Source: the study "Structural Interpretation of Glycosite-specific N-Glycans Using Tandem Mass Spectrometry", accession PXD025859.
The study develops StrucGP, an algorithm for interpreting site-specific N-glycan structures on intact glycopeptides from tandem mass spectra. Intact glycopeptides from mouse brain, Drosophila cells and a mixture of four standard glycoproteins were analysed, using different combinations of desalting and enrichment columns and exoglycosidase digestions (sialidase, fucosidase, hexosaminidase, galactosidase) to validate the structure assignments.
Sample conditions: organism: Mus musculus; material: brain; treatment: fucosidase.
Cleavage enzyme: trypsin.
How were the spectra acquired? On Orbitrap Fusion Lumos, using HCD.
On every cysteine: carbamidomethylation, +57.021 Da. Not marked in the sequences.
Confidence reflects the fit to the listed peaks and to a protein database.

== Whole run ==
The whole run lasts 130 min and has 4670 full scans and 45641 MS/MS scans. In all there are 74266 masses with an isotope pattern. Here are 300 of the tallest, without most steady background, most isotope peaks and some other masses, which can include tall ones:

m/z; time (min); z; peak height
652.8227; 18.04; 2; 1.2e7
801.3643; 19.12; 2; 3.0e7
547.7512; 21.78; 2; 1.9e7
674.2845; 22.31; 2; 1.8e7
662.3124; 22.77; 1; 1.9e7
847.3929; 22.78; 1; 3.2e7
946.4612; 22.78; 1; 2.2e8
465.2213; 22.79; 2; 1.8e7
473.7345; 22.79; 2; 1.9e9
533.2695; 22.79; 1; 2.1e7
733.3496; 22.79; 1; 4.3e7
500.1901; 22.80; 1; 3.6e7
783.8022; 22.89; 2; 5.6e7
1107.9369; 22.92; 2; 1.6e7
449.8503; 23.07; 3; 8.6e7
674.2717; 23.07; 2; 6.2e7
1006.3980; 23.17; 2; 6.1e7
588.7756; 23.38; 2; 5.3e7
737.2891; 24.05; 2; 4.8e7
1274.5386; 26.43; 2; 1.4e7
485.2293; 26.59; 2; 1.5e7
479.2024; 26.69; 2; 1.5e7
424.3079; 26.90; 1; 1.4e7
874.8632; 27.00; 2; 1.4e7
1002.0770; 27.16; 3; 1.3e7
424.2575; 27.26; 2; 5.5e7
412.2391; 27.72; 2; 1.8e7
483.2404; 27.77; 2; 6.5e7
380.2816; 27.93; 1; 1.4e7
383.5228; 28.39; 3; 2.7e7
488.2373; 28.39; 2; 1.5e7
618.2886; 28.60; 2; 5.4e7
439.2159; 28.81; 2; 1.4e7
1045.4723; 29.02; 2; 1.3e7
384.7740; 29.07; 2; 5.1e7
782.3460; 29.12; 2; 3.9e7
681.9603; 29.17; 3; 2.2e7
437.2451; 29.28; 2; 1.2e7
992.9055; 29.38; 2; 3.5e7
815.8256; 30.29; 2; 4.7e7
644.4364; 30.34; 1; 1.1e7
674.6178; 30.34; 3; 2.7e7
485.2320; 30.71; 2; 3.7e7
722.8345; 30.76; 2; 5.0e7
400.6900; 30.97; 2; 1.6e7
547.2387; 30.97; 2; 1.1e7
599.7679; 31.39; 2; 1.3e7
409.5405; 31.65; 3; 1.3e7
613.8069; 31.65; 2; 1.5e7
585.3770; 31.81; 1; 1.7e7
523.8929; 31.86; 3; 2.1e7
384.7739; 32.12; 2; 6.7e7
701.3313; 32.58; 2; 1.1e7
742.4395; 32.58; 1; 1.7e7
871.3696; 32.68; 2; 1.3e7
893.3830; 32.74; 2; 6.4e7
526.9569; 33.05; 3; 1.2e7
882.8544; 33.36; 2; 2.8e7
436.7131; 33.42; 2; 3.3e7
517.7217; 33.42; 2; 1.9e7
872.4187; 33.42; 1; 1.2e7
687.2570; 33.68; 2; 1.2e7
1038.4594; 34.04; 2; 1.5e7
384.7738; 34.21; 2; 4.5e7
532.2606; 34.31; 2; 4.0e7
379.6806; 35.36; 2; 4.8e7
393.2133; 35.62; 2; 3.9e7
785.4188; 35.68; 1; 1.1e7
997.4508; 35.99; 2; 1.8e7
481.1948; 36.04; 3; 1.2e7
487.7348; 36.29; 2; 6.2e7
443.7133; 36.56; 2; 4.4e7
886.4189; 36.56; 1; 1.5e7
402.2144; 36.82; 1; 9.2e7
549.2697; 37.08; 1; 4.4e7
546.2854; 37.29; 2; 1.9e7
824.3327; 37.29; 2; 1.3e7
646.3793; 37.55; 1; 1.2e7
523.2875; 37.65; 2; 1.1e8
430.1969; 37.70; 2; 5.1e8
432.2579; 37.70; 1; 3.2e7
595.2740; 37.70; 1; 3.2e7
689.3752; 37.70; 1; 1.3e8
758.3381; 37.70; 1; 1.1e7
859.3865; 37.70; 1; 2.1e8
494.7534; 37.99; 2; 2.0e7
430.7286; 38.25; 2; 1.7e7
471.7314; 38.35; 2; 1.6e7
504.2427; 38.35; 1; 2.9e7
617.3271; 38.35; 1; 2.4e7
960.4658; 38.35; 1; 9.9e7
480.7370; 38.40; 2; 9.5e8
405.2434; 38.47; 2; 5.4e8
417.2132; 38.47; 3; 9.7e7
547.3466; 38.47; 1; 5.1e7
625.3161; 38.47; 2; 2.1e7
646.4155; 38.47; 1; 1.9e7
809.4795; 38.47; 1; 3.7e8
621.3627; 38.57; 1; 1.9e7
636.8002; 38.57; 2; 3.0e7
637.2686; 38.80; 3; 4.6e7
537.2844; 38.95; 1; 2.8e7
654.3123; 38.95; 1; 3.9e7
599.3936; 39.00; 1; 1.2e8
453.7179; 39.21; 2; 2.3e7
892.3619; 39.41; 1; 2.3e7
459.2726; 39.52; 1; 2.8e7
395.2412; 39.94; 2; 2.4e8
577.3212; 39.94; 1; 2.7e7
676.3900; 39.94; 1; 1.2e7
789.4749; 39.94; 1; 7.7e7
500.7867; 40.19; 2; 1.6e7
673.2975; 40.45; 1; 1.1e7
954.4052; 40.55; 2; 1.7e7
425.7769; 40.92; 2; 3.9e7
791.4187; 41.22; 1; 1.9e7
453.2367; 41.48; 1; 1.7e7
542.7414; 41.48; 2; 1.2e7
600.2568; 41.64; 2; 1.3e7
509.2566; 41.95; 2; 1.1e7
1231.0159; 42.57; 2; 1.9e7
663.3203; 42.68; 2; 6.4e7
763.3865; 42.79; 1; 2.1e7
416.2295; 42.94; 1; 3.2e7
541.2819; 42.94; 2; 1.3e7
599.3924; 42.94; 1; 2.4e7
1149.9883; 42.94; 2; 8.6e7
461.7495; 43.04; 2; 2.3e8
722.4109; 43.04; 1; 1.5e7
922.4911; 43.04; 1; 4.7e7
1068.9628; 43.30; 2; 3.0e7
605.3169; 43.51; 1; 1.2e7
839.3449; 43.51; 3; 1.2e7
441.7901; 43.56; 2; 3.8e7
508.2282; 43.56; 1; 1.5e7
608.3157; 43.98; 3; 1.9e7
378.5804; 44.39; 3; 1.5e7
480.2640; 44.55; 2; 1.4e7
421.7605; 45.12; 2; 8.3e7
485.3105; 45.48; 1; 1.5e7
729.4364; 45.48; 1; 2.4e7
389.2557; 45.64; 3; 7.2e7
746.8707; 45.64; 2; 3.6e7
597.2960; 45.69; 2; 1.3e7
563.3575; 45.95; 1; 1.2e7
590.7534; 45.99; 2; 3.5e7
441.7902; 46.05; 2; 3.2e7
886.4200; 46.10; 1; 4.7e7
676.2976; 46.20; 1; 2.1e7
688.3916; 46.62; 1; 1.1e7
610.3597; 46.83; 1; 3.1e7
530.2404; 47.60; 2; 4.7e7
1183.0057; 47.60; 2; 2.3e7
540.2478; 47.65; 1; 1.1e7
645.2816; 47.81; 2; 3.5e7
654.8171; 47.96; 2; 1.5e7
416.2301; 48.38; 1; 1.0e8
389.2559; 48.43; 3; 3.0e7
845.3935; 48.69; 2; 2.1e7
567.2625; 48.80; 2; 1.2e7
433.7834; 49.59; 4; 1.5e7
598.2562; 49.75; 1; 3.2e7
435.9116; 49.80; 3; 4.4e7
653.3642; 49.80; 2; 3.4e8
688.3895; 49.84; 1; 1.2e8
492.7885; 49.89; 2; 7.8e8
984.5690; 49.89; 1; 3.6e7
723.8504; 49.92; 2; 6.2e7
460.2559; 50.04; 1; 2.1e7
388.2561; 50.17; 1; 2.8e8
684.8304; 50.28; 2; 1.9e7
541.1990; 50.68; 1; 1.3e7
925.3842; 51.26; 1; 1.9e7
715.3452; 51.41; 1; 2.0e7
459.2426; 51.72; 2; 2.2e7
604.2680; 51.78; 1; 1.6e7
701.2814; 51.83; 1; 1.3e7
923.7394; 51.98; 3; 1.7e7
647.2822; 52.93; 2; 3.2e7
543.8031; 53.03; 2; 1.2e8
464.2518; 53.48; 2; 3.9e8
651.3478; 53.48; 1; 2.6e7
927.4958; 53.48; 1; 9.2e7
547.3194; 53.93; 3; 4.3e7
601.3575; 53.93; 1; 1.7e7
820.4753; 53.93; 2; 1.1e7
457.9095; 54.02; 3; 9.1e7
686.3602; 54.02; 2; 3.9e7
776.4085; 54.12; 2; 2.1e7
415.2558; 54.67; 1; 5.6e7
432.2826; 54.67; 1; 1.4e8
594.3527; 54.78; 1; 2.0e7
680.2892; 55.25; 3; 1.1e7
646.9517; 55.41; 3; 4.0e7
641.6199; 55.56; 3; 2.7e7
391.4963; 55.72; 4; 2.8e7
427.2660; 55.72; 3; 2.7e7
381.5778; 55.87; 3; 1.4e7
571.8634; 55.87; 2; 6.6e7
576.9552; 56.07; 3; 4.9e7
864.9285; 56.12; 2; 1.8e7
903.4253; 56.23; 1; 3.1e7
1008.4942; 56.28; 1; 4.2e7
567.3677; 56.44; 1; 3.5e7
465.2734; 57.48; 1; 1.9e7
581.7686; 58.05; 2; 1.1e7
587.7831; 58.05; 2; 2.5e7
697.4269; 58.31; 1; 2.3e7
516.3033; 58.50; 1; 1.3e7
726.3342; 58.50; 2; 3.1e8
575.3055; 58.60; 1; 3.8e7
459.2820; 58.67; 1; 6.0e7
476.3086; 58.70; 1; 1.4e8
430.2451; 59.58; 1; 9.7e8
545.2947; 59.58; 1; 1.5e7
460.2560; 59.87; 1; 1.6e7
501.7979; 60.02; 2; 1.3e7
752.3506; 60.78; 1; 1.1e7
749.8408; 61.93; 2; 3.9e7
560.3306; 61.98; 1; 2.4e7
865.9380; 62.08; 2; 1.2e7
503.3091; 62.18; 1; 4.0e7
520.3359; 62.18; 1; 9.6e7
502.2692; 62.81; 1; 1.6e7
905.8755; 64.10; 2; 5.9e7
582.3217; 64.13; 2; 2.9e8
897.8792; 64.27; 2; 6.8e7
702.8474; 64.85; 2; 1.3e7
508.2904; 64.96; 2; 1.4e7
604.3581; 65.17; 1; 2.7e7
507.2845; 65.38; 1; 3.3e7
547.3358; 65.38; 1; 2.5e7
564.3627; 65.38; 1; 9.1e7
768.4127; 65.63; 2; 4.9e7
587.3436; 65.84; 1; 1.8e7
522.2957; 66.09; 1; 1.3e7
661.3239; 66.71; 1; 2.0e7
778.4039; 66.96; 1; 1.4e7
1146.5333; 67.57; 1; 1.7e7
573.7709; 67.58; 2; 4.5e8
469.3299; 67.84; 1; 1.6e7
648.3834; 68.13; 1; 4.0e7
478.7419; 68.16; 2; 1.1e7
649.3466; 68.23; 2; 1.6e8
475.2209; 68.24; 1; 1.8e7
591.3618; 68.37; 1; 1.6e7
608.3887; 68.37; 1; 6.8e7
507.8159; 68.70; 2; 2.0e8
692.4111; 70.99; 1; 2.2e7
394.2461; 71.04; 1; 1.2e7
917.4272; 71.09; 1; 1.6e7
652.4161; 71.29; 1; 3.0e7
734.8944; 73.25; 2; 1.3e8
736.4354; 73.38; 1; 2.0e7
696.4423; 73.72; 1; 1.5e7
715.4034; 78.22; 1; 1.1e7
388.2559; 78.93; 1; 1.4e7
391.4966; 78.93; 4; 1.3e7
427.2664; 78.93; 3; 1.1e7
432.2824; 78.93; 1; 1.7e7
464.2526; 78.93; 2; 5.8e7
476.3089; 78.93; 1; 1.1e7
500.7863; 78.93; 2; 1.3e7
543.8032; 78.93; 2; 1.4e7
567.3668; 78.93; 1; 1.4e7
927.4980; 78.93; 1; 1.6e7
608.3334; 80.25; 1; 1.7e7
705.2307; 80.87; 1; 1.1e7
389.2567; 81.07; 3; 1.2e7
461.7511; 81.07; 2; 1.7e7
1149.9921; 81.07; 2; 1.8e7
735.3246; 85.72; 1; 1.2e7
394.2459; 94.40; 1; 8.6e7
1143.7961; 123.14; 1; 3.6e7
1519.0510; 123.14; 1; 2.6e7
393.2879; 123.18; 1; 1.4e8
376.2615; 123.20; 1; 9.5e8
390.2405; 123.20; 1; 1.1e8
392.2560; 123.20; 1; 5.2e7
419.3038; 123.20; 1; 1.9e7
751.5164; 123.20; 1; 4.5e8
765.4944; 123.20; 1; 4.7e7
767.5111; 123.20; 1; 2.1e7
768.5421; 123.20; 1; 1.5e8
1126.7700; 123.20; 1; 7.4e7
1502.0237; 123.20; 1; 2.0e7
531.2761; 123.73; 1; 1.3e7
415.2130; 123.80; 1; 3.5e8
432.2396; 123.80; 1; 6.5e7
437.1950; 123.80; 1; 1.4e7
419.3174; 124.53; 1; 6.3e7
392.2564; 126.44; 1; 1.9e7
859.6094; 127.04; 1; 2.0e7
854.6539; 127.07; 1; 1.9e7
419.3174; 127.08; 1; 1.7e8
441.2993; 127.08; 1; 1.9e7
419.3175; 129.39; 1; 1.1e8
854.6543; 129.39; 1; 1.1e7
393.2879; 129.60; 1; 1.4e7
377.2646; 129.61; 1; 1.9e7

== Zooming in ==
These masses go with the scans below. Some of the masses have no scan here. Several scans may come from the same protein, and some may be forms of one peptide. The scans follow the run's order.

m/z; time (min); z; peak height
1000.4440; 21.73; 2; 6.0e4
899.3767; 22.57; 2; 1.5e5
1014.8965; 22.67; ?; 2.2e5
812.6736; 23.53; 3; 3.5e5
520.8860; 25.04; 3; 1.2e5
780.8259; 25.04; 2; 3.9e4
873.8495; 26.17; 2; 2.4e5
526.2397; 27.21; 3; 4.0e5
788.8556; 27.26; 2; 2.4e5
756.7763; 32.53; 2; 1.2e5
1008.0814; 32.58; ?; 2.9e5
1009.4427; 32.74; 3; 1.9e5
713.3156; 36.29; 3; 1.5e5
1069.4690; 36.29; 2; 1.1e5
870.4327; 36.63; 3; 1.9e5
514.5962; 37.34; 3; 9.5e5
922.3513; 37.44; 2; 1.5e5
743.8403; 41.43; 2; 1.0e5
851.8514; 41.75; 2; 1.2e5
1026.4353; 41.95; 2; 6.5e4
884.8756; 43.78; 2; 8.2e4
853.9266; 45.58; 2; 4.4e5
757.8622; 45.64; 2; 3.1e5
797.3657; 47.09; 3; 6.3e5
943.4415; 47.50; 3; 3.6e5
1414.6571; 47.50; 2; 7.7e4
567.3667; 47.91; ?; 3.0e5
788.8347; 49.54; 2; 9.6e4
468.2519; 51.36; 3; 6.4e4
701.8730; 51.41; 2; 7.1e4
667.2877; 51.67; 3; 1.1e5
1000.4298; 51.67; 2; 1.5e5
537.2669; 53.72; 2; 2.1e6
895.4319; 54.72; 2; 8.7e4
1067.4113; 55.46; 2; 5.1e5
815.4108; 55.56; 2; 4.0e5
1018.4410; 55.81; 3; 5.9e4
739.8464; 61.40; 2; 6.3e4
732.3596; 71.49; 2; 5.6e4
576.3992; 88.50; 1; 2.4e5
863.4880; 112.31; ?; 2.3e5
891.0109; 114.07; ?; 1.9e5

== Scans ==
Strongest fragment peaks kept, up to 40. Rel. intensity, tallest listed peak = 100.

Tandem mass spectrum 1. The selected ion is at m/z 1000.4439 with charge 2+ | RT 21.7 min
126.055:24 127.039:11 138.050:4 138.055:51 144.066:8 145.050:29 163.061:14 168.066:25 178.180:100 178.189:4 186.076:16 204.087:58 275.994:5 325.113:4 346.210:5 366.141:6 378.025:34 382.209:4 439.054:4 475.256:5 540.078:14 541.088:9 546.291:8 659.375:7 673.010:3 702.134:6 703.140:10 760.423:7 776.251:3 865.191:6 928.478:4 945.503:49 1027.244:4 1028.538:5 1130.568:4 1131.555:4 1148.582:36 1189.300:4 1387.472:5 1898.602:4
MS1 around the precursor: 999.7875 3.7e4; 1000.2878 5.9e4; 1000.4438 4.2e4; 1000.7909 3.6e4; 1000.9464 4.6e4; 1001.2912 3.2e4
Peak assignments: [(138.055, "HexNAc fragment"), (144.066, "HexNAc fragment"), (168.066, "HexNAc-2H2O"), (186.076, "HexNAc-H2O"), (204.087, "HexNAc"), (346.210, "y3"), (366.141, "HexHexNAc"), (382.209, "b4-H2O"), (475.256, "y4"), (546.291, "y5"), (659.375, "y6"), (760.423, "y7"), (945.503, "Y0"), (1148.582, "Y1")]
Peptide call: N(HexNAc2Hex4)ATLAEQAK, probability 90%
From: Hypoxia up-regulated protein 1 (Hyou1, Q9JKR6)

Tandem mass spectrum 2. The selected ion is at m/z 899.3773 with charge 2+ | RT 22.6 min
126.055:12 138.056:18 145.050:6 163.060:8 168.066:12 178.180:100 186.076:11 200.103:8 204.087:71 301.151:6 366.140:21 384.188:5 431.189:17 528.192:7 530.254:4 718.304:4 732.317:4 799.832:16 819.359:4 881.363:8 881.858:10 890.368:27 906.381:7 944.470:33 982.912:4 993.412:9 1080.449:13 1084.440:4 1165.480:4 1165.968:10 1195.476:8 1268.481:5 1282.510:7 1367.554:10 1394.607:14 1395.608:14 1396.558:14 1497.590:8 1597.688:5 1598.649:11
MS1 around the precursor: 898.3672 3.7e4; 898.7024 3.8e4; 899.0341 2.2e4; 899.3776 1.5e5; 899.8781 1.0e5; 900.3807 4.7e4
Peak assignments: [(200.103, "b2"), (301.151, "b3"), (384.188, "b4-H2O"), (431.189, "y4"), (530.254, "y5"), (718.304, "b7"), (732.317, "y7"), (799.832, "y16++"), (819.359, "y8"), (890.368, "parent-H2O++"), (906.381, "y9"), (993.412, "y10"), (1080.449, "y11"), (1195.476, "y12"), (1268.481, "b13"), (1282.510, "y13"), (1367.554, "b14"), (1396.558, "y14"), (1497.590, "y15"), (1598.649, "y16")]
Peptide call: AQTTNSN(deam)SSSSSDVSTHS, probability 98%
From: CLIP-associating protein 1 (Clasp1, Q80TV8)

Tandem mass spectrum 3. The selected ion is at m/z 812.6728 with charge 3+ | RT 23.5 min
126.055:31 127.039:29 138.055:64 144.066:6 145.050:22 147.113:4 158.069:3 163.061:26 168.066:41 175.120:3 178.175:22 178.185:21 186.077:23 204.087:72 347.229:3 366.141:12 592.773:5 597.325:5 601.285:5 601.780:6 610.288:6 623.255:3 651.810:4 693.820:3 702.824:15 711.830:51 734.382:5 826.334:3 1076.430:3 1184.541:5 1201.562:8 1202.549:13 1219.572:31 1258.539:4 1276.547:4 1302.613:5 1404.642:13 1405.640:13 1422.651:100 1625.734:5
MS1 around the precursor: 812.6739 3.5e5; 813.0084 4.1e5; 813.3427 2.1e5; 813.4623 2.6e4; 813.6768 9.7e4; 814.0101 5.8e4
Peak assignments: [(138.055, "HexNAc fragment"), (144.066, "HexNAc fragment"), (147.113, "y1"), (168.066, "HexNAc-2H2O"), (186.077, "HexNAc-H2O"), (204.087, "HexNAc"), (347.229, "y3"), (366.141, "HexHexNAc"), (597.325, "y5"), (610.288, "Y0++"), (623.255, "b5"), (711.830, "Y1++"), (734.382, "y6"), (1219.572, "Y0"), (1422.651, "Y1"), (1625.734, "Y2")]
Peptide call: ENQN(HexNAc2Hex5)HSYSLK, probability 90%
From: Integrin alpha-V (Itgav, P43406)

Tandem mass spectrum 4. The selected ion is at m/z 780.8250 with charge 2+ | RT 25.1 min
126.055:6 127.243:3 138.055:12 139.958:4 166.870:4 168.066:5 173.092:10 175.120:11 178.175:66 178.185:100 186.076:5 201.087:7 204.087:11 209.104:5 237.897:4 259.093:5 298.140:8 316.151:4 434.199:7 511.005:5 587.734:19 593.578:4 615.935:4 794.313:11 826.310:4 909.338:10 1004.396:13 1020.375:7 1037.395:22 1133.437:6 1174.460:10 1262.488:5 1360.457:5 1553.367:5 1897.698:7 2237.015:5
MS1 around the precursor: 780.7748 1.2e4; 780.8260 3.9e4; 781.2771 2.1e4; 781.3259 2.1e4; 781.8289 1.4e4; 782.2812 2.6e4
Peak assignments: [(175.120, "y1"), (298.140, "b3-H2O"), (316.151, "b3"), (587.734, "y9++"), (794.313, "y6"), (909.338, "y7"), (1020.375, "y8-NH3"), (1037.395, "y8"), (1174.460, "y9")]
Peptide call: DSLAHQDTCENDR, probability 99%
From: Ankyrin-2 (Ank2, Q8C8R3)

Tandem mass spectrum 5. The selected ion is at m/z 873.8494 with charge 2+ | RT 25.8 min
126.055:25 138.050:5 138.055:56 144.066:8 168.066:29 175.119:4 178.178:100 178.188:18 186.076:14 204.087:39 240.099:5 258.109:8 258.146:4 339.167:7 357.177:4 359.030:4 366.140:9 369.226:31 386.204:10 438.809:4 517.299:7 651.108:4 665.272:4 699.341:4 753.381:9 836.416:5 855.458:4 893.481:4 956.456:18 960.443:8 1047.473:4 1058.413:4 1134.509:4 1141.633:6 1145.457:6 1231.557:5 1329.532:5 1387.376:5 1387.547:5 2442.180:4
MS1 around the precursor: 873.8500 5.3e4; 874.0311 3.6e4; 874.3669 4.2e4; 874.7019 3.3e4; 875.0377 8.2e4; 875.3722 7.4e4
Peak assignments: [(175.119, "y1"), (369.226, "y3"), (665.272, "y13++"), (699.341, "y7-H3PO4"), (960.443, "y10-H3PO4"), (1047.473, "y11-H3PO4"), (1058.413, "y10"), (1134.509, "y12-H3PO4"), (1145.457, "y11"), (1231.557, "y13-H3PO4"), (1329.532, "y13")]
Peptide call: ASDSGPSSSSSSSSS(ph)PPR, probability 55% or ASDSGPSSSSSSS(ph)SSPPR, probability 10% or ASDSGPSSSSSSSS(ph)SPPR, probability 10% or ASDSGPSSSSSS(ph)SSSPPR, probability 10% or none of these, probability 15%
From: Drebrin (Dbn1, Q9QXS6)

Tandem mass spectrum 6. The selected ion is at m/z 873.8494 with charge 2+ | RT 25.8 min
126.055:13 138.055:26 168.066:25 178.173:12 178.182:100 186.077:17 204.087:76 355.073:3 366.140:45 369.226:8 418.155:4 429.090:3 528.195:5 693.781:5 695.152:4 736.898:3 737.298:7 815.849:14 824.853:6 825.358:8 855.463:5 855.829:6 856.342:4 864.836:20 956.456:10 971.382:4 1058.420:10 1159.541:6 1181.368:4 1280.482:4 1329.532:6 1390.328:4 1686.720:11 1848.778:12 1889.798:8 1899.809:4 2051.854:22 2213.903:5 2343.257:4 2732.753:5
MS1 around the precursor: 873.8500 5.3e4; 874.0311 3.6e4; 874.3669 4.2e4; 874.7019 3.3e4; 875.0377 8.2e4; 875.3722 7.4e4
Peak assignments: [(369.226, "y3"), (418.155, "b5"), (693.781, "y14++"), (737.298, "y15++"), (824.853, "parent-H3PO4++"), (825.358, "parent-H3PO4++ isotope"), (864.836, "parent-H2O++"), (971.382, "y9"), (1058.420, "y10"), (1280.482, "b15-H3PO4"), (1329.532, "y13")]
Peptide call: ASDSGPSSSSSSSSS(ph)PPR, probability 50% or ASDSGPSSSSSSSS(ph)SPPR, probability 10% or ASDSGPSSSSSSS(ph)SSPPR, probability 10% or ASDSGPSSSSSS(ph)SSSPPR, probability 5% or none of these, probability 25%
From: Drebrin (Dbn1, Q9QXS6), if the peptide is right

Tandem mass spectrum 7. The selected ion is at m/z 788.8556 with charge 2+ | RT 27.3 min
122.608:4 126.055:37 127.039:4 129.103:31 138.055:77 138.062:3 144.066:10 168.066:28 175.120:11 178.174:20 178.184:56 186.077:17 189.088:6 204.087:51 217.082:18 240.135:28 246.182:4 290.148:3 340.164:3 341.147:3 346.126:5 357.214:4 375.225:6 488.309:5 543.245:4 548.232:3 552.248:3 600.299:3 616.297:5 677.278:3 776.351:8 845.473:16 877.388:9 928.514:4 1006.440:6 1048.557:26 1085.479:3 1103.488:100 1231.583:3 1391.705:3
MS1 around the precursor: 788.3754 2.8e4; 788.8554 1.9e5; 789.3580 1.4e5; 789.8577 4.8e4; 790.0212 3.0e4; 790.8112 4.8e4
Peak assignments: [(175.120, "y1"), (189.088, "a2"), (217.082, "b2"), (290.148, "y2"), (346.126, "b3"), (543.245, "y9-H2O++"), (548.232, "y4"), (552.248, "y9++"), (616.297, "y10++"), (677.278, "y5"), (776.351, "y6"), (877.388, "y7"), (1006.440, "y8"), (1085.479, "y9-H2O"), (1103.488, "y9"), (1231.583, "y10")]
Peptide call: SEEKPETVEEEDR, probability 99%
From: Caytaxin (Atcay, Q8BHE3)

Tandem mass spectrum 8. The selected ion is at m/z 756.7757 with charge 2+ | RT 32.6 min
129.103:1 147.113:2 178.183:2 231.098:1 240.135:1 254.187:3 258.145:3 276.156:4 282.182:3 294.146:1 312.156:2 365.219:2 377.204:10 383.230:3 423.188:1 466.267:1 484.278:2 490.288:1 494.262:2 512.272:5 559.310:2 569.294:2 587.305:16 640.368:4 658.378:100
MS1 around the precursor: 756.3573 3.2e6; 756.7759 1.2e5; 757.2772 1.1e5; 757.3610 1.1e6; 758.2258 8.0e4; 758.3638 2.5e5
Peak assignments: [(231.098, "a2")]
Peptide call: EEEDDHMEYCR, probability 60% or none of these, probability 40%
From: Chromodomain helicase DNA binding protein 3 (Chd3, B1AR17), if the peptide is right

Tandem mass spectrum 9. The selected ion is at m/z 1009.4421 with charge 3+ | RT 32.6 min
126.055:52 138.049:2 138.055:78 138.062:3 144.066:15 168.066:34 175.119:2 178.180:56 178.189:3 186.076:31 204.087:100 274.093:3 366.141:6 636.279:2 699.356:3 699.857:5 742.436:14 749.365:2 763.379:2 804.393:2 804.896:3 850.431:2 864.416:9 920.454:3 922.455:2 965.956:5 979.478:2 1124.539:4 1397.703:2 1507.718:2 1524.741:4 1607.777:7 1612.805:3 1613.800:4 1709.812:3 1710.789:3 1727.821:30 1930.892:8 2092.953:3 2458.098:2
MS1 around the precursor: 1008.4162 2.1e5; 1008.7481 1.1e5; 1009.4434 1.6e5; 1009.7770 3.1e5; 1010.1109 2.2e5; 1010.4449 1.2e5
Peak assignments: [(138.055, "HexNAc fragment"), (144.066, "HexNAc fragment"), (168.066, "HexNAc-2H2O"), (175.119, "y1"), (186.076, "HexNAc-H2O"), (204.087, "HexNAc"), (366.141, "HexHexNAc"), (636.279, "b7"), (749.365, "b8"), (864.416, "Y1++"), (965.956, "Y2++"), (1524.741, "Y0"), (1727.821, "Y1"), (1930.892, "Y2"), (2092.953, "Y3")]
Peptide call: DSGAPAHLESN(HexNAc5Hex3)ATVR, probability 90%
From: Protocadherin-17 (PCDH17, O14917, Homo sapiens)

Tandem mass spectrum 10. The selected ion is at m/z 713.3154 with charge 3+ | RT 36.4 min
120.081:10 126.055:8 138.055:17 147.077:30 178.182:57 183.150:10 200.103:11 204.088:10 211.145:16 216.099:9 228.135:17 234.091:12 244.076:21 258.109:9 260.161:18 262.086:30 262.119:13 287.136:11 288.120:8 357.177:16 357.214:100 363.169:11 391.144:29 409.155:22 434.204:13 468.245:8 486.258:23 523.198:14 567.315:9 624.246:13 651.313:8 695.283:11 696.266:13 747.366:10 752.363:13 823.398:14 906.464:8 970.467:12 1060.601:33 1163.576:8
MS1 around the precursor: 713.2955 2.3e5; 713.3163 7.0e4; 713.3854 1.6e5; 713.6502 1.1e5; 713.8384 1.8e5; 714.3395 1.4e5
Peak assignments: [(234.091, "a2"), (244.076, "b2-H2O"), (262.086, "b2"), (747.366, "y7")]
Peptide call: TCQGAAVTGQQCEGTGEEVR, probability 60% or none of these, probability 40%
From: Adhesion G protein-coupled receptor B3 (Adgrb3, Q80ZF8), if the peptide is right
Apparently also in the isolation window: AQQEFATGVM(ox)SNK (2+, m/z 713.84): b2 200.103, y6 651.313, y7 752.363, y8 823.398, y9 970.467

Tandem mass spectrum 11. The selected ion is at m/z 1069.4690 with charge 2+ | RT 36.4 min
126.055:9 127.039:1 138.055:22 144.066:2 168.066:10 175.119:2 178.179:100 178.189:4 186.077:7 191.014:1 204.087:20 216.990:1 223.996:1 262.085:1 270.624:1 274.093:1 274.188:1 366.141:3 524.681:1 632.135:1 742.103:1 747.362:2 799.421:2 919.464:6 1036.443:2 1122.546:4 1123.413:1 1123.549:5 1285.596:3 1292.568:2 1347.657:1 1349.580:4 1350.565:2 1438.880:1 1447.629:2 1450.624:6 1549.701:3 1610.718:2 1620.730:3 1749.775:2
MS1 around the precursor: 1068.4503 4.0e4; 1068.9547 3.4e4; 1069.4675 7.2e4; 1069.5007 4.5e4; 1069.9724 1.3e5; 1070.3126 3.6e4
Peak assignments: [(175.119, "y1"), (262.085, "b2"), (274.188, "y2"), (747.362, "y7"), (1036.443, "y9"), (1292.568, "y11"), (1349.580, "y12"), (1450.624, "y13"), (1549.701, "y14"), (1620.730, "y15")]
Peptide call: TCQGAAVTGQQCEGTGEEVR, probability 90%
From: Adhesion G protein-coupled receptor B3 (Adgrb3, Q80ZF8)

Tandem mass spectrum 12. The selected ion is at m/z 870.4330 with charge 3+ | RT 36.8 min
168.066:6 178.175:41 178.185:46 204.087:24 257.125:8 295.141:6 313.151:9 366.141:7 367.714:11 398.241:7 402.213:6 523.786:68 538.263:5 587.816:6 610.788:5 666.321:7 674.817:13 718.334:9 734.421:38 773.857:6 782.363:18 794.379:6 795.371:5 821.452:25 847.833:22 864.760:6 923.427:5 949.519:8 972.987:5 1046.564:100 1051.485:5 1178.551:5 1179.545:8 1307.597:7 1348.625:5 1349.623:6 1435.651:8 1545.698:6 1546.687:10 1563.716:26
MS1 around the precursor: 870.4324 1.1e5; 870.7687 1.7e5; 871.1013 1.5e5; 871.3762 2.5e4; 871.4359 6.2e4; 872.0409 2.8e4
Peak assignments: [(257.125, "internal QQ"), (295.141, "b4-H2O"), (313.151, "b4"), (367.714, "y8++"), (398.241, "y4"), (523.786, "y12++"), (538.263, "b6"), (587.816, "y13++"), (666.321, "b7"), (734.421, "y8"), (794.379, "b8"), (821.452, "y9"), (949.519, "y11"), (1046.564, "y12"), (1178.551, "b11"), (1179.545, "b11 isotope"), (1545.698, "b14-NH3")]
Peptide call: GGTPPQQQQQQQQQPGASPPAAPGPK with an M+1 precursor, probability 90%
From: Glutaminase kidney isoform, mitochondrial (Gls, D3Z7P3)

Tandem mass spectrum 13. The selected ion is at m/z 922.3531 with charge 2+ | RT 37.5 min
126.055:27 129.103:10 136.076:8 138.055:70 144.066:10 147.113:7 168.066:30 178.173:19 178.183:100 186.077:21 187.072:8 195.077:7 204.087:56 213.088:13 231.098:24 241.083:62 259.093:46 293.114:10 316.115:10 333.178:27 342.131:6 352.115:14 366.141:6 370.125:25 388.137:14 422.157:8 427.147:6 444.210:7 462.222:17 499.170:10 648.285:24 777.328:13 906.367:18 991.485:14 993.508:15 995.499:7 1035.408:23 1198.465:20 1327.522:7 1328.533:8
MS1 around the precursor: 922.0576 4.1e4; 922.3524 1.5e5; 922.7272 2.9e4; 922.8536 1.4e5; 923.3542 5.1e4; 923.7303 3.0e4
Peak assignments: [(129.103, "y1-H2O"), (136.076, "imm Y"), (147.113, "y1"), (187.072, "internal EG"), (231.098, "a2"), (241.083, "b2-H2O"), (259.093, "b2"), (293.114, "internal EY"), (316.115, "internal EEG"), (333.178, "y3"), (370.125, "b3-H2O"), (388.137, "b3"), (422.157, "internal EEY"), (444.210, "y4-H2O"), (462.222, "y4"), (499.170, "b4-H2O"), (648.285, "y6"), (777.328, "y7"), (906.367, "y8"), (1035.408, "y9"), (1327.522, "y11"), (1328.533, "y11 isotope")]
Peptide call: EEEEEYEEEGEEGEK, probability 99%
From: Chromodomain helicase DNA binding protein 3 (Chd3, B1AR17)

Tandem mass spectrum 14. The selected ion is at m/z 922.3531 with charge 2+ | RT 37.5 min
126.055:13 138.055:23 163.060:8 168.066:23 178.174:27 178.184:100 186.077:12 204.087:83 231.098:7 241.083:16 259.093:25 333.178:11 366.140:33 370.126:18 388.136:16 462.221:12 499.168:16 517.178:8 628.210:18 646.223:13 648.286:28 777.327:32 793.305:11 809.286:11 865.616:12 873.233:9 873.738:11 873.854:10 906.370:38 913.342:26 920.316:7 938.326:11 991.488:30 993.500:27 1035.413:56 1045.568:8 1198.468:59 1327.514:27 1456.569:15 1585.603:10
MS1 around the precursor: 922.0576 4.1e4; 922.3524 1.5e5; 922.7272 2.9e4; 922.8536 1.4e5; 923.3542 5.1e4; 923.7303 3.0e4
The same precursor as scan 13 and at about the same time. Shared peaks include scan 13's b3, y3, y4, y6, y7, y8, y9 and y11.
Peak assignments: [(231.098, "a2"), (241.083, "b2-H2O"), (259.093, "b2"), (333.178, "y3"), (370.126, "b3-H2O"), (388.136, "b3"), (462.221, "y4"), (499.168, "b4-H2O"), (517.178, "b4"), (628.210, "b5-H2O"), (646.223, "b5"), (648.286, "y6"), (777.327, "y7"), (793.305, "y13++"), (809.286, "b6"), (906.370, "y8"), (913.342, "parent-H2O++"), (920.316, "b7-H2O"), (938.326, "b7"), (1035.413, "y9"), (1198.468, "y10"), (1327.514, "y11"), (1456.569, "y12"), (1585.603, "y13")]
Peptide call: EEEEEYEEEGEEGEK, probability 99%
From: Chromodomain helicase DNA binding protein 3 (Chd3, B1AR17)

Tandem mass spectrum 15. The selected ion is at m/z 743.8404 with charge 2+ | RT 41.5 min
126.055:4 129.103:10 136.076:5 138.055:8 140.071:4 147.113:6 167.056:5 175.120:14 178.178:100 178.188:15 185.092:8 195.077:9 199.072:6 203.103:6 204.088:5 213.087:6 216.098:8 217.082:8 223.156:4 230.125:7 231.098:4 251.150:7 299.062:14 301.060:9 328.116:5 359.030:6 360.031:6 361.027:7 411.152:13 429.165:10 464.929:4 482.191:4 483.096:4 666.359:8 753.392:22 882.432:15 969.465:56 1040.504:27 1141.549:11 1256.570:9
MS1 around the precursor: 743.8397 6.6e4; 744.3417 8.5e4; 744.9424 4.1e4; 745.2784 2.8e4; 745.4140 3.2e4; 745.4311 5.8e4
Peak assignments: [(136.076, "imm Y"), (175.120, "y1"), (199.072, "internal TD-H2O"), (203.103, "a2"), (213.087, "b2-H2O"), (217.082, "internal TD"), (231.098, "b2"), (328.116, "b3-H2O"), (429.165, "b4-H2O"), (666.359, "y5"), (753.392, "y6"), (882.432, "y7"), (969.465, "y8"), (1040.504, "y9"), (1141.549, "y10"), (1256.570, "y11")]
Peptide call: ETDTASESSYQLR, probability 99%
From: Synaptotagmin-like protein 2 (Sytl2, Q99N50)

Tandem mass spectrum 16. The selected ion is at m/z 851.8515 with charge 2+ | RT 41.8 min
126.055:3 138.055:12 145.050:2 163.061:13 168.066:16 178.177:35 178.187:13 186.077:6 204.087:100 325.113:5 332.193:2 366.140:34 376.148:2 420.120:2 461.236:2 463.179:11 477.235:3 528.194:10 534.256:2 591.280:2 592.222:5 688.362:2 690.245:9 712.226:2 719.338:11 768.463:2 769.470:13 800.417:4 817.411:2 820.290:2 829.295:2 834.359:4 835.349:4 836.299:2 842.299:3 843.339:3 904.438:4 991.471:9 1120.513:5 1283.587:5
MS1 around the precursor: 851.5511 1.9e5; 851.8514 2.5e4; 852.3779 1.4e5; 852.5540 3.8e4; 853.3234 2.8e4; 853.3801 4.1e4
Peak assignments: [(332.193, "y3"), (420.120, "b4"), (461.236, "y4"), (688.362, "y6"), (712.226, "b6"), (817.411, "y7"), (843.339, "parent-NH3++"), (904.438, "y8"), (991.471, "y9"), (1120.513, "y10"), (1283.587, "y11")]
Peptide call: DSGCYESSENLENAK, probability 90%
From: SAM and SH3 domain-containing protein 1 (Sash1, P59808)

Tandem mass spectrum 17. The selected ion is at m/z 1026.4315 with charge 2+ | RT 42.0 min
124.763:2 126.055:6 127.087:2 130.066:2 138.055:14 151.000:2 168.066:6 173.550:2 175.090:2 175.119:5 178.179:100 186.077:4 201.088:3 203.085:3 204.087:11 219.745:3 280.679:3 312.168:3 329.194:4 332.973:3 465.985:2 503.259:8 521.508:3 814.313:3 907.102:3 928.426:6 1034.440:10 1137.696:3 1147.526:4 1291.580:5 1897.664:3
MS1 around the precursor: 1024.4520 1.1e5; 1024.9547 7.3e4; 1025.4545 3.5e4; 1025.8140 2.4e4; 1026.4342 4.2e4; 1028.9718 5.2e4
Peak assignments: [(175.090, "a2"), (175.119, "y1"), (203.085, "b2"), (312.168, "y3-NH3"), (329.194, "y3"), (503.259, "y5"), (1034.440, "y10"), (1147.526, "y11"), (1291.580, "y13")]
Peptide call: AMAEEDNGSIGEETDSSPGR, probability 90%
From: Stromal interaction molecule 1 (Stim1, P70302)

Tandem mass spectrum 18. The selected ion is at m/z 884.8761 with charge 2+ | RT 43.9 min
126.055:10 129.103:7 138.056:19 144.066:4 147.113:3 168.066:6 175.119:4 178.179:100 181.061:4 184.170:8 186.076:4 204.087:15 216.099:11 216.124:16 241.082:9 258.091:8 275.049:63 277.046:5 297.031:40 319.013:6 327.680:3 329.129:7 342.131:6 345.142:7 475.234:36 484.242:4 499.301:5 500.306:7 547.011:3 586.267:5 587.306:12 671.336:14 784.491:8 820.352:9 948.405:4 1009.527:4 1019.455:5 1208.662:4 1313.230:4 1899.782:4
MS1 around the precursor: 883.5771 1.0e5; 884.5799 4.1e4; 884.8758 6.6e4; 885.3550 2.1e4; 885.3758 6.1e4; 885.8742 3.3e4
Peak assignments: [(129.103, "y1-H2O"), (147.113, "y1"), (216.099, "b2"), (345.142, "b3"), (475.234, "y4"), (586.267, "y5-H2O"), (820.352, "y7"), (948.405, "y8"), (1019.455, "y9")]
Peptide call: SQEEEFAQSEEPCAK, probability 99%
From: Drebrin (Dbn1, Q9QXS6)

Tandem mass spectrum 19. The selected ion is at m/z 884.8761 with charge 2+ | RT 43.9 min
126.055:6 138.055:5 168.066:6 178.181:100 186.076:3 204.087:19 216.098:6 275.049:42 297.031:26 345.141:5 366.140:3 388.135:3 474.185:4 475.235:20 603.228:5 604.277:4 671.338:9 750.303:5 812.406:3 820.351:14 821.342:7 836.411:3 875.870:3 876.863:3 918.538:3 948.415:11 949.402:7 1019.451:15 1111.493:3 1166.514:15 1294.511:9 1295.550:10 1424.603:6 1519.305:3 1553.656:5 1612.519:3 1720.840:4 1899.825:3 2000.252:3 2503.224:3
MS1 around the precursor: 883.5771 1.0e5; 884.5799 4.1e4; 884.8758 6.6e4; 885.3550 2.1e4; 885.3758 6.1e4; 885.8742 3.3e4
The same precursor as scan 18 and at about the same time. Recurring here: that scan's b2, b3, y4, y7, y8 and y9.
Peak assignments: [(216.098, "b2"), (345.141, "b3"), (388.135, "internal EEE"), (474.185, "b4"), (475.235, "y4"), (603.228, "b5"), (604.277, "y5"), (750.303, "b6"), (820.351, "y7"), (821.342, "b7"), (875.870, "parent-H2O++"), (948.415, "y8"), (949.402, "b8"), (1019.451, "y9"), (1166.514, "y10"), (1294.511, "b11"), (1295.550, "y11"), (1424.603, "y12"), (1553.656, "y13")]
Peptide call: SQEEEFAQSEEPCAK, probability 99%
From: Drebrin (Dbn1, Q9QXS6)

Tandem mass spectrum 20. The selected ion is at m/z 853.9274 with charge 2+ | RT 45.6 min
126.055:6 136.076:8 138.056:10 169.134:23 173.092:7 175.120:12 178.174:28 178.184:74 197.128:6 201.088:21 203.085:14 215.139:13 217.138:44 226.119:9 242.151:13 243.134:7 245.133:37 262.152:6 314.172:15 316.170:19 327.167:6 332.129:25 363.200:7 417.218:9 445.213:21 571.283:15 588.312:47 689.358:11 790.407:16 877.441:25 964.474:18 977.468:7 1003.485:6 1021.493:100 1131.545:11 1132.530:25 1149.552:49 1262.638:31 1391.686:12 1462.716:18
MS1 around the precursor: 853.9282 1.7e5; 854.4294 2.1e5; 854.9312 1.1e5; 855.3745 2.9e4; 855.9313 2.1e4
Peak assignments: [(173.092, "internal AE-CO"), (175.120, "y1"), (201.088, "internal AE"), (203.085, "internal MA"), (215.139, "internal EL-CO"), (217.138, "a2"), (226.119, "internal PQ"), (242.151, "internal LQ"), (243.134, "internal EL"), (245.133, "b2"), (262.152, "y2"), (314.172, "internal AEL"), (316.170, "b3"), (327.167, "internal TPQ"), (332.129, "internal MAE"), (363.200, "y3"), (417.218, "a4"), (445.213, "b4"), (571.283, "y5-NH3"), (588.312, "y5"), (689.358, "y6"), (790.407, "y7"), (877.441, "y8"), (964.474, "y9"), (1003.485, "y10-H2O"), (1021.493, "y10"), (1131.545, "y11-H2O"), (1132.530, "y11-NH3"), (1149.552, "y11"), (1262.638, "y12"), (1391.686, "y13"), (1462.716, "y14")]
Peptide call: IMAELQGSSTTPQTSR, probability 99%
From: Enhancer trap locus 4 (Etl4, D3Z781)

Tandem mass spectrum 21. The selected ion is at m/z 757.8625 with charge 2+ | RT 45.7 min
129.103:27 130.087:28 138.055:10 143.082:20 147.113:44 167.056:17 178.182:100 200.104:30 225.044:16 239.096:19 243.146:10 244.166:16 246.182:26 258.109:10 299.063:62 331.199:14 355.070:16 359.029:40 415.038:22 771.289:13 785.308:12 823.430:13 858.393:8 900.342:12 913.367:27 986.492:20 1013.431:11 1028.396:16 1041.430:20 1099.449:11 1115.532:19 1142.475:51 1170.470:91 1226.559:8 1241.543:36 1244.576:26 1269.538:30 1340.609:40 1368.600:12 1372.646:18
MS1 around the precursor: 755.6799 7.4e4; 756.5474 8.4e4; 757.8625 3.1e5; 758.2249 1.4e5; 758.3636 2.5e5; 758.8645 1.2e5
Peak assignments: -
Peptide call: unassigned

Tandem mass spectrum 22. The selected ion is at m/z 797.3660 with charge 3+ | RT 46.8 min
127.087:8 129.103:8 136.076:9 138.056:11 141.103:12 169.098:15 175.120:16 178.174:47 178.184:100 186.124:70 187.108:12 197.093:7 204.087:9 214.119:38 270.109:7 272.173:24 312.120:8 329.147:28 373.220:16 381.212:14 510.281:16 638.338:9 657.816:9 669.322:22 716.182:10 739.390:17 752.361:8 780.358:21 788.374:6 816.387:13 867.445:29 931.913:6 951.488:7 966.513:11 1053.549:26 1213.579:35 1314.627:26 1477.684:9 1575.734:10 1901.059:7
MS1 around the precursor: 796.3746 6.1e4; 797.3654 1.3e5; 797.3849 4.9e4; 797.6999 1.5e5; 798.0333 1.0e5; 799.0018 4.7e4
Peak assignments: [(136.076, "imm Y"), (169.098, "internal SV-H2O"), (175.120, "y1"), (186.124, "a2"), (187.108, "internal SV"), (197.093, "b2-NH3"), (214.119, "b2"), (270.109, "internal DGP"), (272.173, "y2"), (312.120, "b3-NH3"), (329.147, "b3"), (373.220, "y3"), (510.281, "y4"), (638.338, "y5"), (657.816, "y11++"), (739.390, "y6"), (816.387, "y14++"), (867.445, "y7"), (966.513, "y8"), (1053.549, "y9"), (1213.579, "y10"), (1314.627, "y11"), (1477.684, "y12")]
Peptide call: NVDVTDDGPYTCSVQTQHTPR, probability 99%
From: Neuronal growth regulator 1 (Negr1, Q80Z24)

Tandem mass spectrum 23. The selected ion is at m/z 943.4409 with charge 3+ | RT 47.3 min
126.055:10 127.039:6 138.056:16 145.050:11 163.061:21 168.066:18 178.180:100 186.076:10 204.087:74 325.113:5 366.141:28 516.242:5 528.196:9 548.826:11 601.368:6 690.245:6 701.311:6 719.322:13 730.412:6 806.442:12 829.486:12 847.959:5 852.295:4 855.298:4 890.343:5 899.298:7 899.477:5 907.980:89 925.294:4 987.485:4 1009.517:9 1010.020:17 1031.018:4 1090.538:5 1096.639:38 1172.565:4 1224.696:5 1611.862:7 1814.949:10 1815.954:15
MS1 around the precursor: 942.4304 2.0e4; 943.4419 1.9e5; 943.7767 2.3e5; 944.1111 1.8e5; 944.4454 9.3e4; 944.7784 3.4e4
Peak assignments: [(138.056, "HexNAc fragment"), (168.066, "HexNAc-2H2O"), (186.076, "HexNAc-H2O"), (204.087, "HexNAc"), (366.141, "HexHexNAc"), (516.242, "b5"), (528.196, "Hex2HexNAc"), (548.826, "y11++"), (601.368, "y6"), (730.412, "y7"), (806.442, "Y0++"), (829.486, "y8"), (907.980, "Y1++"), (1009.517, "Y2++"), (1010.020, "Y2++ isotope"), (1090.538, "Y3++"), (1096.639, "y11"), (1224.696, "y12"), (1611.862, "Y0"), (1814.949, "Y1"), (1815.954, "Y1 isotope")]
Peptide call: AN(HexNAc2Hex5)TTQPGIVEGGQVLK, probability 90%
From: Integrin alpha-V (Itgav, P43406)

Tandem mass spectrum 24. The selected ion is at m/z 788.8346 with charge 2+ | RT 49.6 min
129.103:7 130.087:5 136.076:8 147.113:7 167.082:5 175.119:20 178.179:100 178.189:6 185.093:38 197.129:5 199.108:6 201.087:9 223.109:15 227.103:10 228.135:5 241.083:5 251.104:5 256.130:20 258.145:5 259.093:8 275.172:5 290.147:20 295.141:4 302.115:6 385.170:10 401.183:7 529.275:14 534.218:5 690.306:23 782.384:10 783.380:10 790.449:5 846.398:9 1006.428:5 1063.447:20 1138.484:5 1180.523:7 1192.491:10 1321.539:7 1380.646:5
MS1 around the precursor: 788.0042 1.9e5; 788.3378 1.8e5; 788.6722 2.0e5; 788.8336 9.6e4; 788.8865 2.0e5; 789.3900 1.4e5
Peak assignments: [(167.082, "b2-H2O"), (175.119, "y1"), (185.093, "b2"), (201.087, "internal AE"), (228.135, "a3"), (241.083, "internal EE-H2O"), (256.130, "b3"), (259.093, "internal EE"), (290.147, "y2"), (385.170, "b4"), (534.218, "y4"), (690.306, "y6"), (846.398, "y8"), (1006.428, "y9"), (1063.447, "y10"), (1192.491, "y11"), (1321.539, "y12")]
Peptide call: (ac)-AAAEEGCGVGVEDDR, probability 99%
From: Peroxisomal biogenesis factor 19 (Pex19, Q8VCI5)

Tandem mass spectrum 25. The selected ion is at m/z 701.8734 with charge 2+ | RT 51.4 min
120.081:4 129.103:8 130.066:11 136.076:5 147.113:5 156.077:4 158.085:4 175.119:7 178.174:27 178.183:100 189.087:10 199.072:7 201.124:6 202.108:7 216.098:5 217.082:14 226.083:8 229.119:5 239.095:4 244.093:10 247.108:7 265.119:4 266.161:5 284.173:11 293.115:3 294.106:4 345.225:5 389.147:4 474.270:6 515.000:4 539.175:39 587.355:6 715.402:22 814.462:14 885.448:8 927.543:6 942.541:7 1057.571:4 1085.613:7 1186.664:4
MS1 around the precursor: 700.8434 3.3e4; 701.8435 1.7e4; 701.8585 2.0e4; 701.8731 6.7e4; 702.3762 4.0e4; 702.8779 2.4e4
Peak assignments: [(120.081, "imm F"), (129.103, "y1-H2O"), (147.113, "y1"), (189.087, "a2"), (199.072, "b2-H2O"), (217.082, "b2"), (266.161, "y2-H2O"), (284.173, "y2"), (474.270, "internal LVFN"), (814.462, "y7"), (927.543, "y8"), (1085.613, "y10"), (1186.664, "y11")]
Peptide call: SETGTLVFNAVHK, probability 99%
From: Junctional adhesion molecule C (Jam3, Q9D8B7)

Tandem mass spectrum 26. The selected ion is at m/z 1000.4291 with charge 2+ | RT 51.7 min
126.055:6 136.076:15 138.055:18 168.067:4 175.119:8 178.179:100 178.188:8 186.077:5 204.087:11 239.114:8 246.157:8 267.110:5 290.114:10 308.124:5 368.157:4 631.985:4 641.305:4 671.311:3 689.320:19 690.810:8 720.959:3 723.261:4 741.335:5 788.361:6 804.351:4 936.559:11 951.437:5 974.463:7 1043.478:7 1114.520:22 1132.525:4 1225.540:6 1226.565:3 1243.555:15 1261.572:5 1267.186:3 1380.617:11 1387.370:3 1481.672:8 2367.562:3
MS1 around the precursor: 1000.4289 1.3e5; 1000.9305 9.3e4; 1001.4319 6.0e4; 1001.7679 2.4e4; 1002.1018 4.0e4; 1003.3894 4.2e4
Peak assignments: [(136.076, "imm Y"), (175.119, "y1"), (239.114, "internal TH"), (246.157, "y2"), (267.110, "internal HE"), (290.114, "b3-H2O"), (308.124, "b3"), (368.157, "internal THE"), (641.305, "b6-H2O"), (671.311, "y6-H2O"), (689.320, "y6"), (690.810, "y13-H3PO4++"), (741.335, "y14-H3PO4++"), (788.361, "b7"), (804.351, "y7"), (951.437, "parent-H3PO4++"), (974.463, "y9"), (1043.478, "y10-H3PO4"), (1114.520, "y11-H3PO4"), (1243.555, "y12-H3PO4"), (1380.617, "y13-H3PO4"), (1481.672, "y14-H3PO4")]
Peptide call: GSYLTHEAS(ph)GLDEQGEAR, probability 99%
From: Cell adhesion molecule 4 (Cadm4, Q8R464)

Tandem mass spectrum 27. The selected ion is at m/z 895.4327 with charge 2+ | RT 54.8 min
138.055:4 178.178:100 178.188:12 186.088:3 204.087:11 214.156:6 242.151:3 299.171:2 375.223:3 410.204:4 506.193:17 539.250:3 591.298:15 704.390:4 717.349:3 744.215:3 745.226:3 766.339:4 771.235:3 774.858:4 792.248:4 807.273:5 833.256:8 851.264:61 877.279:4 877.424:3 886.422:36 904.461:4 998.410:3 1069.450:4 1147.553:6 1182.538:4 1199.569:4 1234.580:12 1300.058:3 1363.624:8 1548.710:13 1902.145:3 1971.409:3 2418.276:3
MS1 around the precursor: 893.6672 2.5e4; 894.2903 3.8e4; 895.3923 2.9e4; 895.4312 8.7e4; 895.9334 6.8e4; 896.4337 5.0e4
Peak assignments: [(214.156, "a2"), (242.151, "b2"), (299.171, "b3"), (375.223, "y3"), (410.204, "b4-NH3"), (539.250, "b5-NH3"), (591.298, "y5"), (704.390, "y6"), (766.339, "y14-NH3++"), (774.858, "y14++"), (886.422, "parent-H2O++"), (904.461, "y8"), (998.410, "b9-NH3"), (1069.450, "b10-NH3"), (1147.553, "y10"), (1182.538, "b11-NH3"), (1199.569, "b11"), (1234.580, "y11"), (1363.624, "y12"), (1548.710, "y14")]
Peptide call: QIGQESNEEAISEDLK, probability 99%
From: Ankyrin-2 (Ank2, Q8C8R3)

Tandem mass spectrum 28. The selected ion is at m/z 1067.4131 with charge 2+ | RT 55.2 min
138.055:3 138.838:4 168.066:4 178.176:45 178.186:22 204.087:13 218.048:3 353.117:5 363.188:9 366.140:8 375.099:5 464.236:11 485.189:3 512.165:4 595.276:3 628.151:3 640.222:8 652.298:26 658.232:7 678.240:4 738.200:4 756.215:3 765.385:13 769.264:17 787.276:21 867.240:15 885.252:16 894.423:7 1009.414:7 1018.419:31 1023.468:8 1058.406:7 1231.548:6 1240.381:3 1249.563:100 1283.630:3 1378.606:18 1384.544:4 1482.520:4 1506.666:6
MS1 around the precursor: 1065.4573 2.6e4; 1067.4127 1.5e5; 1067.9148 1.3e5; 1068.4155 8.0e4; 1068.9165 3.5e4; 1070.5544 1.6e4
Peak assignments: [(363.188, "y3"), (464.236, "y4"), (485.189, "internal EPEE"), (595.276, "y5"), (628.151, "b5"), (652.298, "y6"), (658.232, "b6-H3PO4"), (738.200, "b6-H2O"), (756.215, "b6"), (765.385, "y7"), (787.276, "b7-H3PO4"), (867.240, "b7-H2O"), (885.252, "b7"), (894.423, "y8"), (1018.419, "parent-H3PO4++"), (1023.468, "y9"), (1058.406, "parent-H2O++"), (1231.548, "y11-H2O"), (1240.381, "b10"), (1249.563, "y11"), (1378.606, "y12"), (1384.544, "b12-H3PO4"), (1482.520, "b12"), (1506.666, "y13")]
Peptide call: ESES(ph)DQEPEEEIGMTSEK, probability 50% or ES(ph)ESDQEPEEEIGMTSEK, probability 45%
From: Ankyrin-2 (Ank2, Q8C8R3)

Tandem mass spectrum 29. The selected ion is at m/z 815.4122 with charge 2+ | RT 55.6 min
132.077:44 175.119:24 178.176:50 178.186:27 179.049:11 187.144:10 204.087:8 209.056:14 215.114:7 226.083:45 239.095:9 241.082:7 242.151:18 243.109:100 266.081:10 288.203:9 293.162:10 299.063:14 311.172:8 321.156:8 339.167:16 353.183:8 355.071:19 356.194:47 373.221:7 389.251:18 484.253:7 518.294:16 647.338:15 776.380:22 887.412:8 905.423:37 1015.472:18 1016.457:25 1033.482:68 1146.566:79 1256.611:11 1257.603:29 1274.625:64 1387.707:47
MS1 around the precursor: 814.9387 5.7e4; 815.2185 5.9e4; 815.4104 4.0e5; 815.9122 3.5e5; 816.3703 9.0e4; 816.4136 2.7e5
Peak assignments: [(175.119, "y1"), (215.114, "a2"), (226.083, "b2-NH3"), (242.151, "internal QL"), (243.109, "b2"), (288.203, "y2"), (339.167, "b3-NH3"), (356.194, "b3"), (389.251, "y3"), (484.253, "b4"), (518.294, "y4"), (647.338, "y5"), (776.380, "y6"), (887.412, "y7-H2O"), (905.423, "y7"), (1015.472, "y8-H2O"), (1016.457, "y8-NH3"), (1033.482, "y8"), (1146.566, "y9"), (1256.611, "y10-H2O"), (1257.603, "y10-NH3"), (1274.625, "y10"), (1387.707, "y11")]
Peptide call: NQLQIQEEEETLR, probability 99%
From: Fasciculation and elongation protein zeta-1 (Fez1, Q8K0X8)

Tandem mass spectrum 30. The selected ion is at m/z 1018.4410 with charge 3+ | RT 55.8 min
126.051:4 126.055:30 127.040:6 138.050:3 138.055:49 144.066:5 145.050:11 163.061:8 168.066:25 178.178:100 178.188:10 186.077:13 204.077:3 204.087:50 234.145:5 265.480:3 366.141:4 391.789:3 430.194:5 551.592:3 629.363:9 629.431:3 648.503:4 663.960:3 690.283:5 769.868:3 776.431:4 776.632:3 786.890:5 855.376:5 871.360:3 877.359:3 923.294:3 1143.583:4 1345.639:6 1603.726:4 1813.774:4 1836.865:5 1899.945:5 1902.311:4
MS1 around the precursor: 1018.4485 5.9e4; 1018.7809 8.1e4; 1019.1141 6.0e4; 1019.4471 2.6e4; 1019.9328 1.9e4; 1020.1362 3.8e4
Peak assignments: [(234.145, "y2"), (629.363, "y6"), (776.431, "y7"), (786.890, "y14++"), (1143.583, "y10"), (1345.639, "y12")]
Peptide call: YS(ph)VQHMYFT(ph)YNLSDTEHFPNAISK with an M+1 precursor, probability 35% or YS(ph)VQHMY(ph)FTYNLSDTEHFPNAISK with an M+1 precursor, probability 30% or YS(ph)VQHMYFTY(ph)NLSDTEHFPNAISK with an M+1 precursor, probability 5% or YSVQHMY(ph)FT(ph)YNLSDTEHFPNAISK with an M+1 precursor, probability 5% or none of these, probability 25%
From: Lysosome-associated membrane glycoprotein 1 (Lamp1, P11438), if the peptide is right

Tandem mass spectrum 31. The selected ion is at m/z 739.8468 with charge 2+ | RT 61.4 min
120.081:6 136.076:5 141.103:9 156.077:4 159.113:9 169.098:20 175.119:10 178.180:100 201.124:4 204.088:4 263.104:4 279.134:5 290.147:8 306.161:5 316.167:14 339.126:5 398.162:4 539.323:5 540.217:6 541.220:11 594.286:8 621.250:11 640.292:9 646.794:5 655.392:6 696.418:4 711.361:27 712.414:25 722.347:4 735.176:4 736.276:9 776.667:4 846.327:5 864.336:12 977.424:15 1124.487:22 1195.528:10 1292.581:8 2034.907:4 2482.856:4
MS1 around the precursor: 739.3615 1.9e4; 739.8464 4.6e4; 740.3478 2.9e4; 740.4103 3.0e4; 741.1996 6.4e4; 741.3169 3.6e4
Peak assignments: [(120.081, "imm F"), (159.113, "a2"), (169.098, "b2-H2O"), (175.119, "y1"), (290.147, "y2"), (316.167, "internal PAF"), (621.250, "y5"), (646.794, "y11++"), (736.276, "y6"), (846.327, "y7-H2O"), (864.336, "y7"), (977.424, "y8"), (1124.487, "y9"), (1195.528, "y10"), (1292.581, "y11")]
Peptide call: SVPAFLQDESDDR, probability 99%
From: Synaptotagmin-like protein 2 (Sytl2, Q99N50)

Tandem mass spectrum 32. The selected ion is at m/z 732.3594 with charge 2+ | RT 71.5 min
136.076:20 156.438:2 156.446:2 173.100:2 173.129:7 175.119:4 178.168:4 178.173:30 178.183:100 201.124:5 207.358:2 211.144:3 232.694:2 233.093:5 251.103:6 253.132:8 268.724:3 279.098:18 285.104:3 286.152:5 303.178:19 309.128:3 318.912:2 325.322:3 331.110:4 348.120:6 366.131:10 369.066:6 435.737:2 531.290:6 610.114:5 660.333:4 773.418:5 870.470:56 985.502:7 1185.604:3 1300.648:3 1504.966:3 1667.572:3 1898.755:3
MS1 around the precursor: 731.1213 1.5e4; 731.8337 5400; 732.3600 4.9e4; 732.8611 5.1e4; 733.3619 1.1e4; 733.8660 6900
Peak assignments: [(136.076, "imm Y"), (173.129, "internal SL-CO"), (175.119, "y1"), (201.124, "internal SL"), (211.144, "internal PL"), (251.103, "a2"), (279.098, "b2"), (286.152, "y2-NH3"), (303.178, "y2"), (348.120, "b3-H2O"), (366.131, "b3"), (435.737, "y7++"), (531.290, "y4"), (660.333, "y5"), (773.418, "y6"), (870.470, "y7"), (985.502, "y8"), (1185.604, "y10"), (1300.648, "y11")]
Peptide call: YDSLDPLELDQR, probability 99%
From: RAC-beta serine/threonine-protein kinase (Akt2, Q60823)

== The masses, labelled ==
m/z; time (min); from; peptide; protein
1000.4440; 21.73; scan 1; N(HexNAc2Hex4)ATLAEQAK; Hyou1
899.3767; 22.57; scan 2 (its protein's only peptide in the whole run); AQTTNSN(deam)SSSSSDVSTHS; Clasp1 (rests on one peptide)
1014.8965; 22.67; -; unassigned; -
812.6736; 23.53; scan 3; ENQN(HexNAc2Hex5)HSYSLK; Itgav
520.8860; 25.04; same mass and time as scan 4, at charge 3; DSLAHQDTCENDR; Ank2
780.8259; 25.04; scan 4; DSLAHQDTCENDR; Ank2
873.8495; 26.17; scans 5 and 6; ASDSGPSSSSSSSSS(ph)PPR (site uncertain); Dbn1
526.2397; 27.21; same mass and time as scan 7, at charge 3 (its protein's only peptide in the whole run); SEEKPETVEEEDR; Atcay (rests on one peptide)
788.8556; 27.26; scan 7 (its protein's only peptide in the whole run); SEEKPETVEEEDR; Atcay (rests on one peptide)
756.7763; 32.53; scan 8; EEEDDHMEYCR (uncertain); Chd3, if the peptide is right
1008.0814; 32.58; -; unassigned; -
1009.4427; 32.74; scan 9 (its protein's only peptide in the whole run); DSGAPAHLESN(HexNAc5Hex3)ATVR; PCDH17 (rests on one peptide)
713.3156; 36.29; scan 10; TCQGAAVTGQQCEGTGEEVR (uncertain); Adgrb3, if the peptide is right
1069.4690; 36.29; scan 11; TCQGAAVTGQQCEGTGEEVR; Adgrb3
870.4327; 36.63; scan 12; GGTPPQQQQQQQQQPGASPPAAPGPK with an M+1 precursor; Gls
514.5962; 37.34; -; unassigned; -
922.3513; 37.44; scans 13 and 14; EEEEEYEEEGEEGEK; Chd3
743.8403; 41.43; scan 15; ETDTASESSYQLR; Sytl2
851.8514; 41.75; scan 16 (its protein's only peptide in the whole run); DSGCYESSENLENAK; Sash1 (rests on one peptide)
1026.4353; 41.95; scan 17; AMAEEDNGSIGEETDSSPGR; Stim1
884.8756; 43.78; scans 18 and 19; SQEEEFAQSEEPCAK; Dbn1
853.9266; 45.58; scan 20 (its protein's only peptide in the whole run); IMAELQGSSTTPQTSR; Etl4 (rests on one peptide)
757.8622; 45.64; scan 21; unassigned; -
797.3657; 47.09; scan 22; NVDVTDDGPYTCSVQTQHTPR; Negr1
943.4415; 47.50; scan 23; AN(HexNAc2Hex5)TTQPGIVEGGQVLK; Itgav
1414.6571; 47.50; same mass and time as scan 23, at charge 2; AN(HexNAc2Hex5)TTQPGIVEGGQVLK; Itgav
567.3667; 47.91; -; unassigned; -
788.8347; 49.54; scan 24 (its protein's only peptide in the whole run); (ac)-AAAEEGCGVGVEDDR; Pex19 (rests on one peptide)
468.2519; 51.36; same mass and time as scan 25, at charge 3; SETGTLVFNAVHK; Jam3
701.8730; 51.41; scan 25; SETGTLVFNAVHK; Jam3
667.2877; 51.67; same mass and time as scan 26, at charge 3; GSYLTHEAS(ph)GLDEQGEAR; Cadm4
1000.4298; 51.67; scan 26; GSYLTHEAS(ph)GLDEQGEAR; Cadm4
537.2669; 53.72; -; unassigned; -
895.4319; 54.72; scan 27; QIGQESNEEAISEDLK; Ank2
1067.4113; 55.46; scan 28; ESES(ph)DQEPEEEIGMTSEK (site uncertain); Ank2
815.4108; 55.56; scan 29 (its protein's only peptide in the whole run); NQLQIQEEEETLR; Fez1 (rests on one peptide)
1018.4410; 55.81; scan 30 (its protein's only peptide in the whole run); YS(ph)VQHMYFT(ph)YNLSDTEHFPNAISK with an M+1 precursor (only a guess); Lamp1, if the peptide is right (rests on one peptide)
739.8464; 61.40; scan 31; SVPAFLQDESDDR; Sytl2
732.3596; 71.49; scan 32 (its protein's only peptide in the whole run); YDSLDPLELDQR; Akt2 (rests on one peptide)
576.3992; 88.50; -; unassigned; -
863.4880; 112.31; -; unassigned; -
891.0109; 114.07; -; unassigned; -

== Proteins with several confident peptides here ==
- Scans 3 and 23: 2 peptides of Integrin alpha-V (Itgav, P43406). These scans cover residues 73-88 and 938-947 of its 1044 residues.
- Scans 4, 27 and 28: 3 peptides of Ankyrin-2 (Ank2, Q8C8R3). These scans cover residues 1425-1442, 2770-2782 and 3090-3105 of its 3898 residues.
- Scans 5, 18 and 19: 2 peptides of Drebrin (Dbn1, Q9QXS6). These scans cover residues 330-347 and 658-672 of its 706 residues. Scan 6 may belong here too.
- Scans 15 and 31: 2 peptides of Synaptotagmin-like protein 2 (Sytl2, Q99N50). These scans cover residues 578-603 of its 950 residues.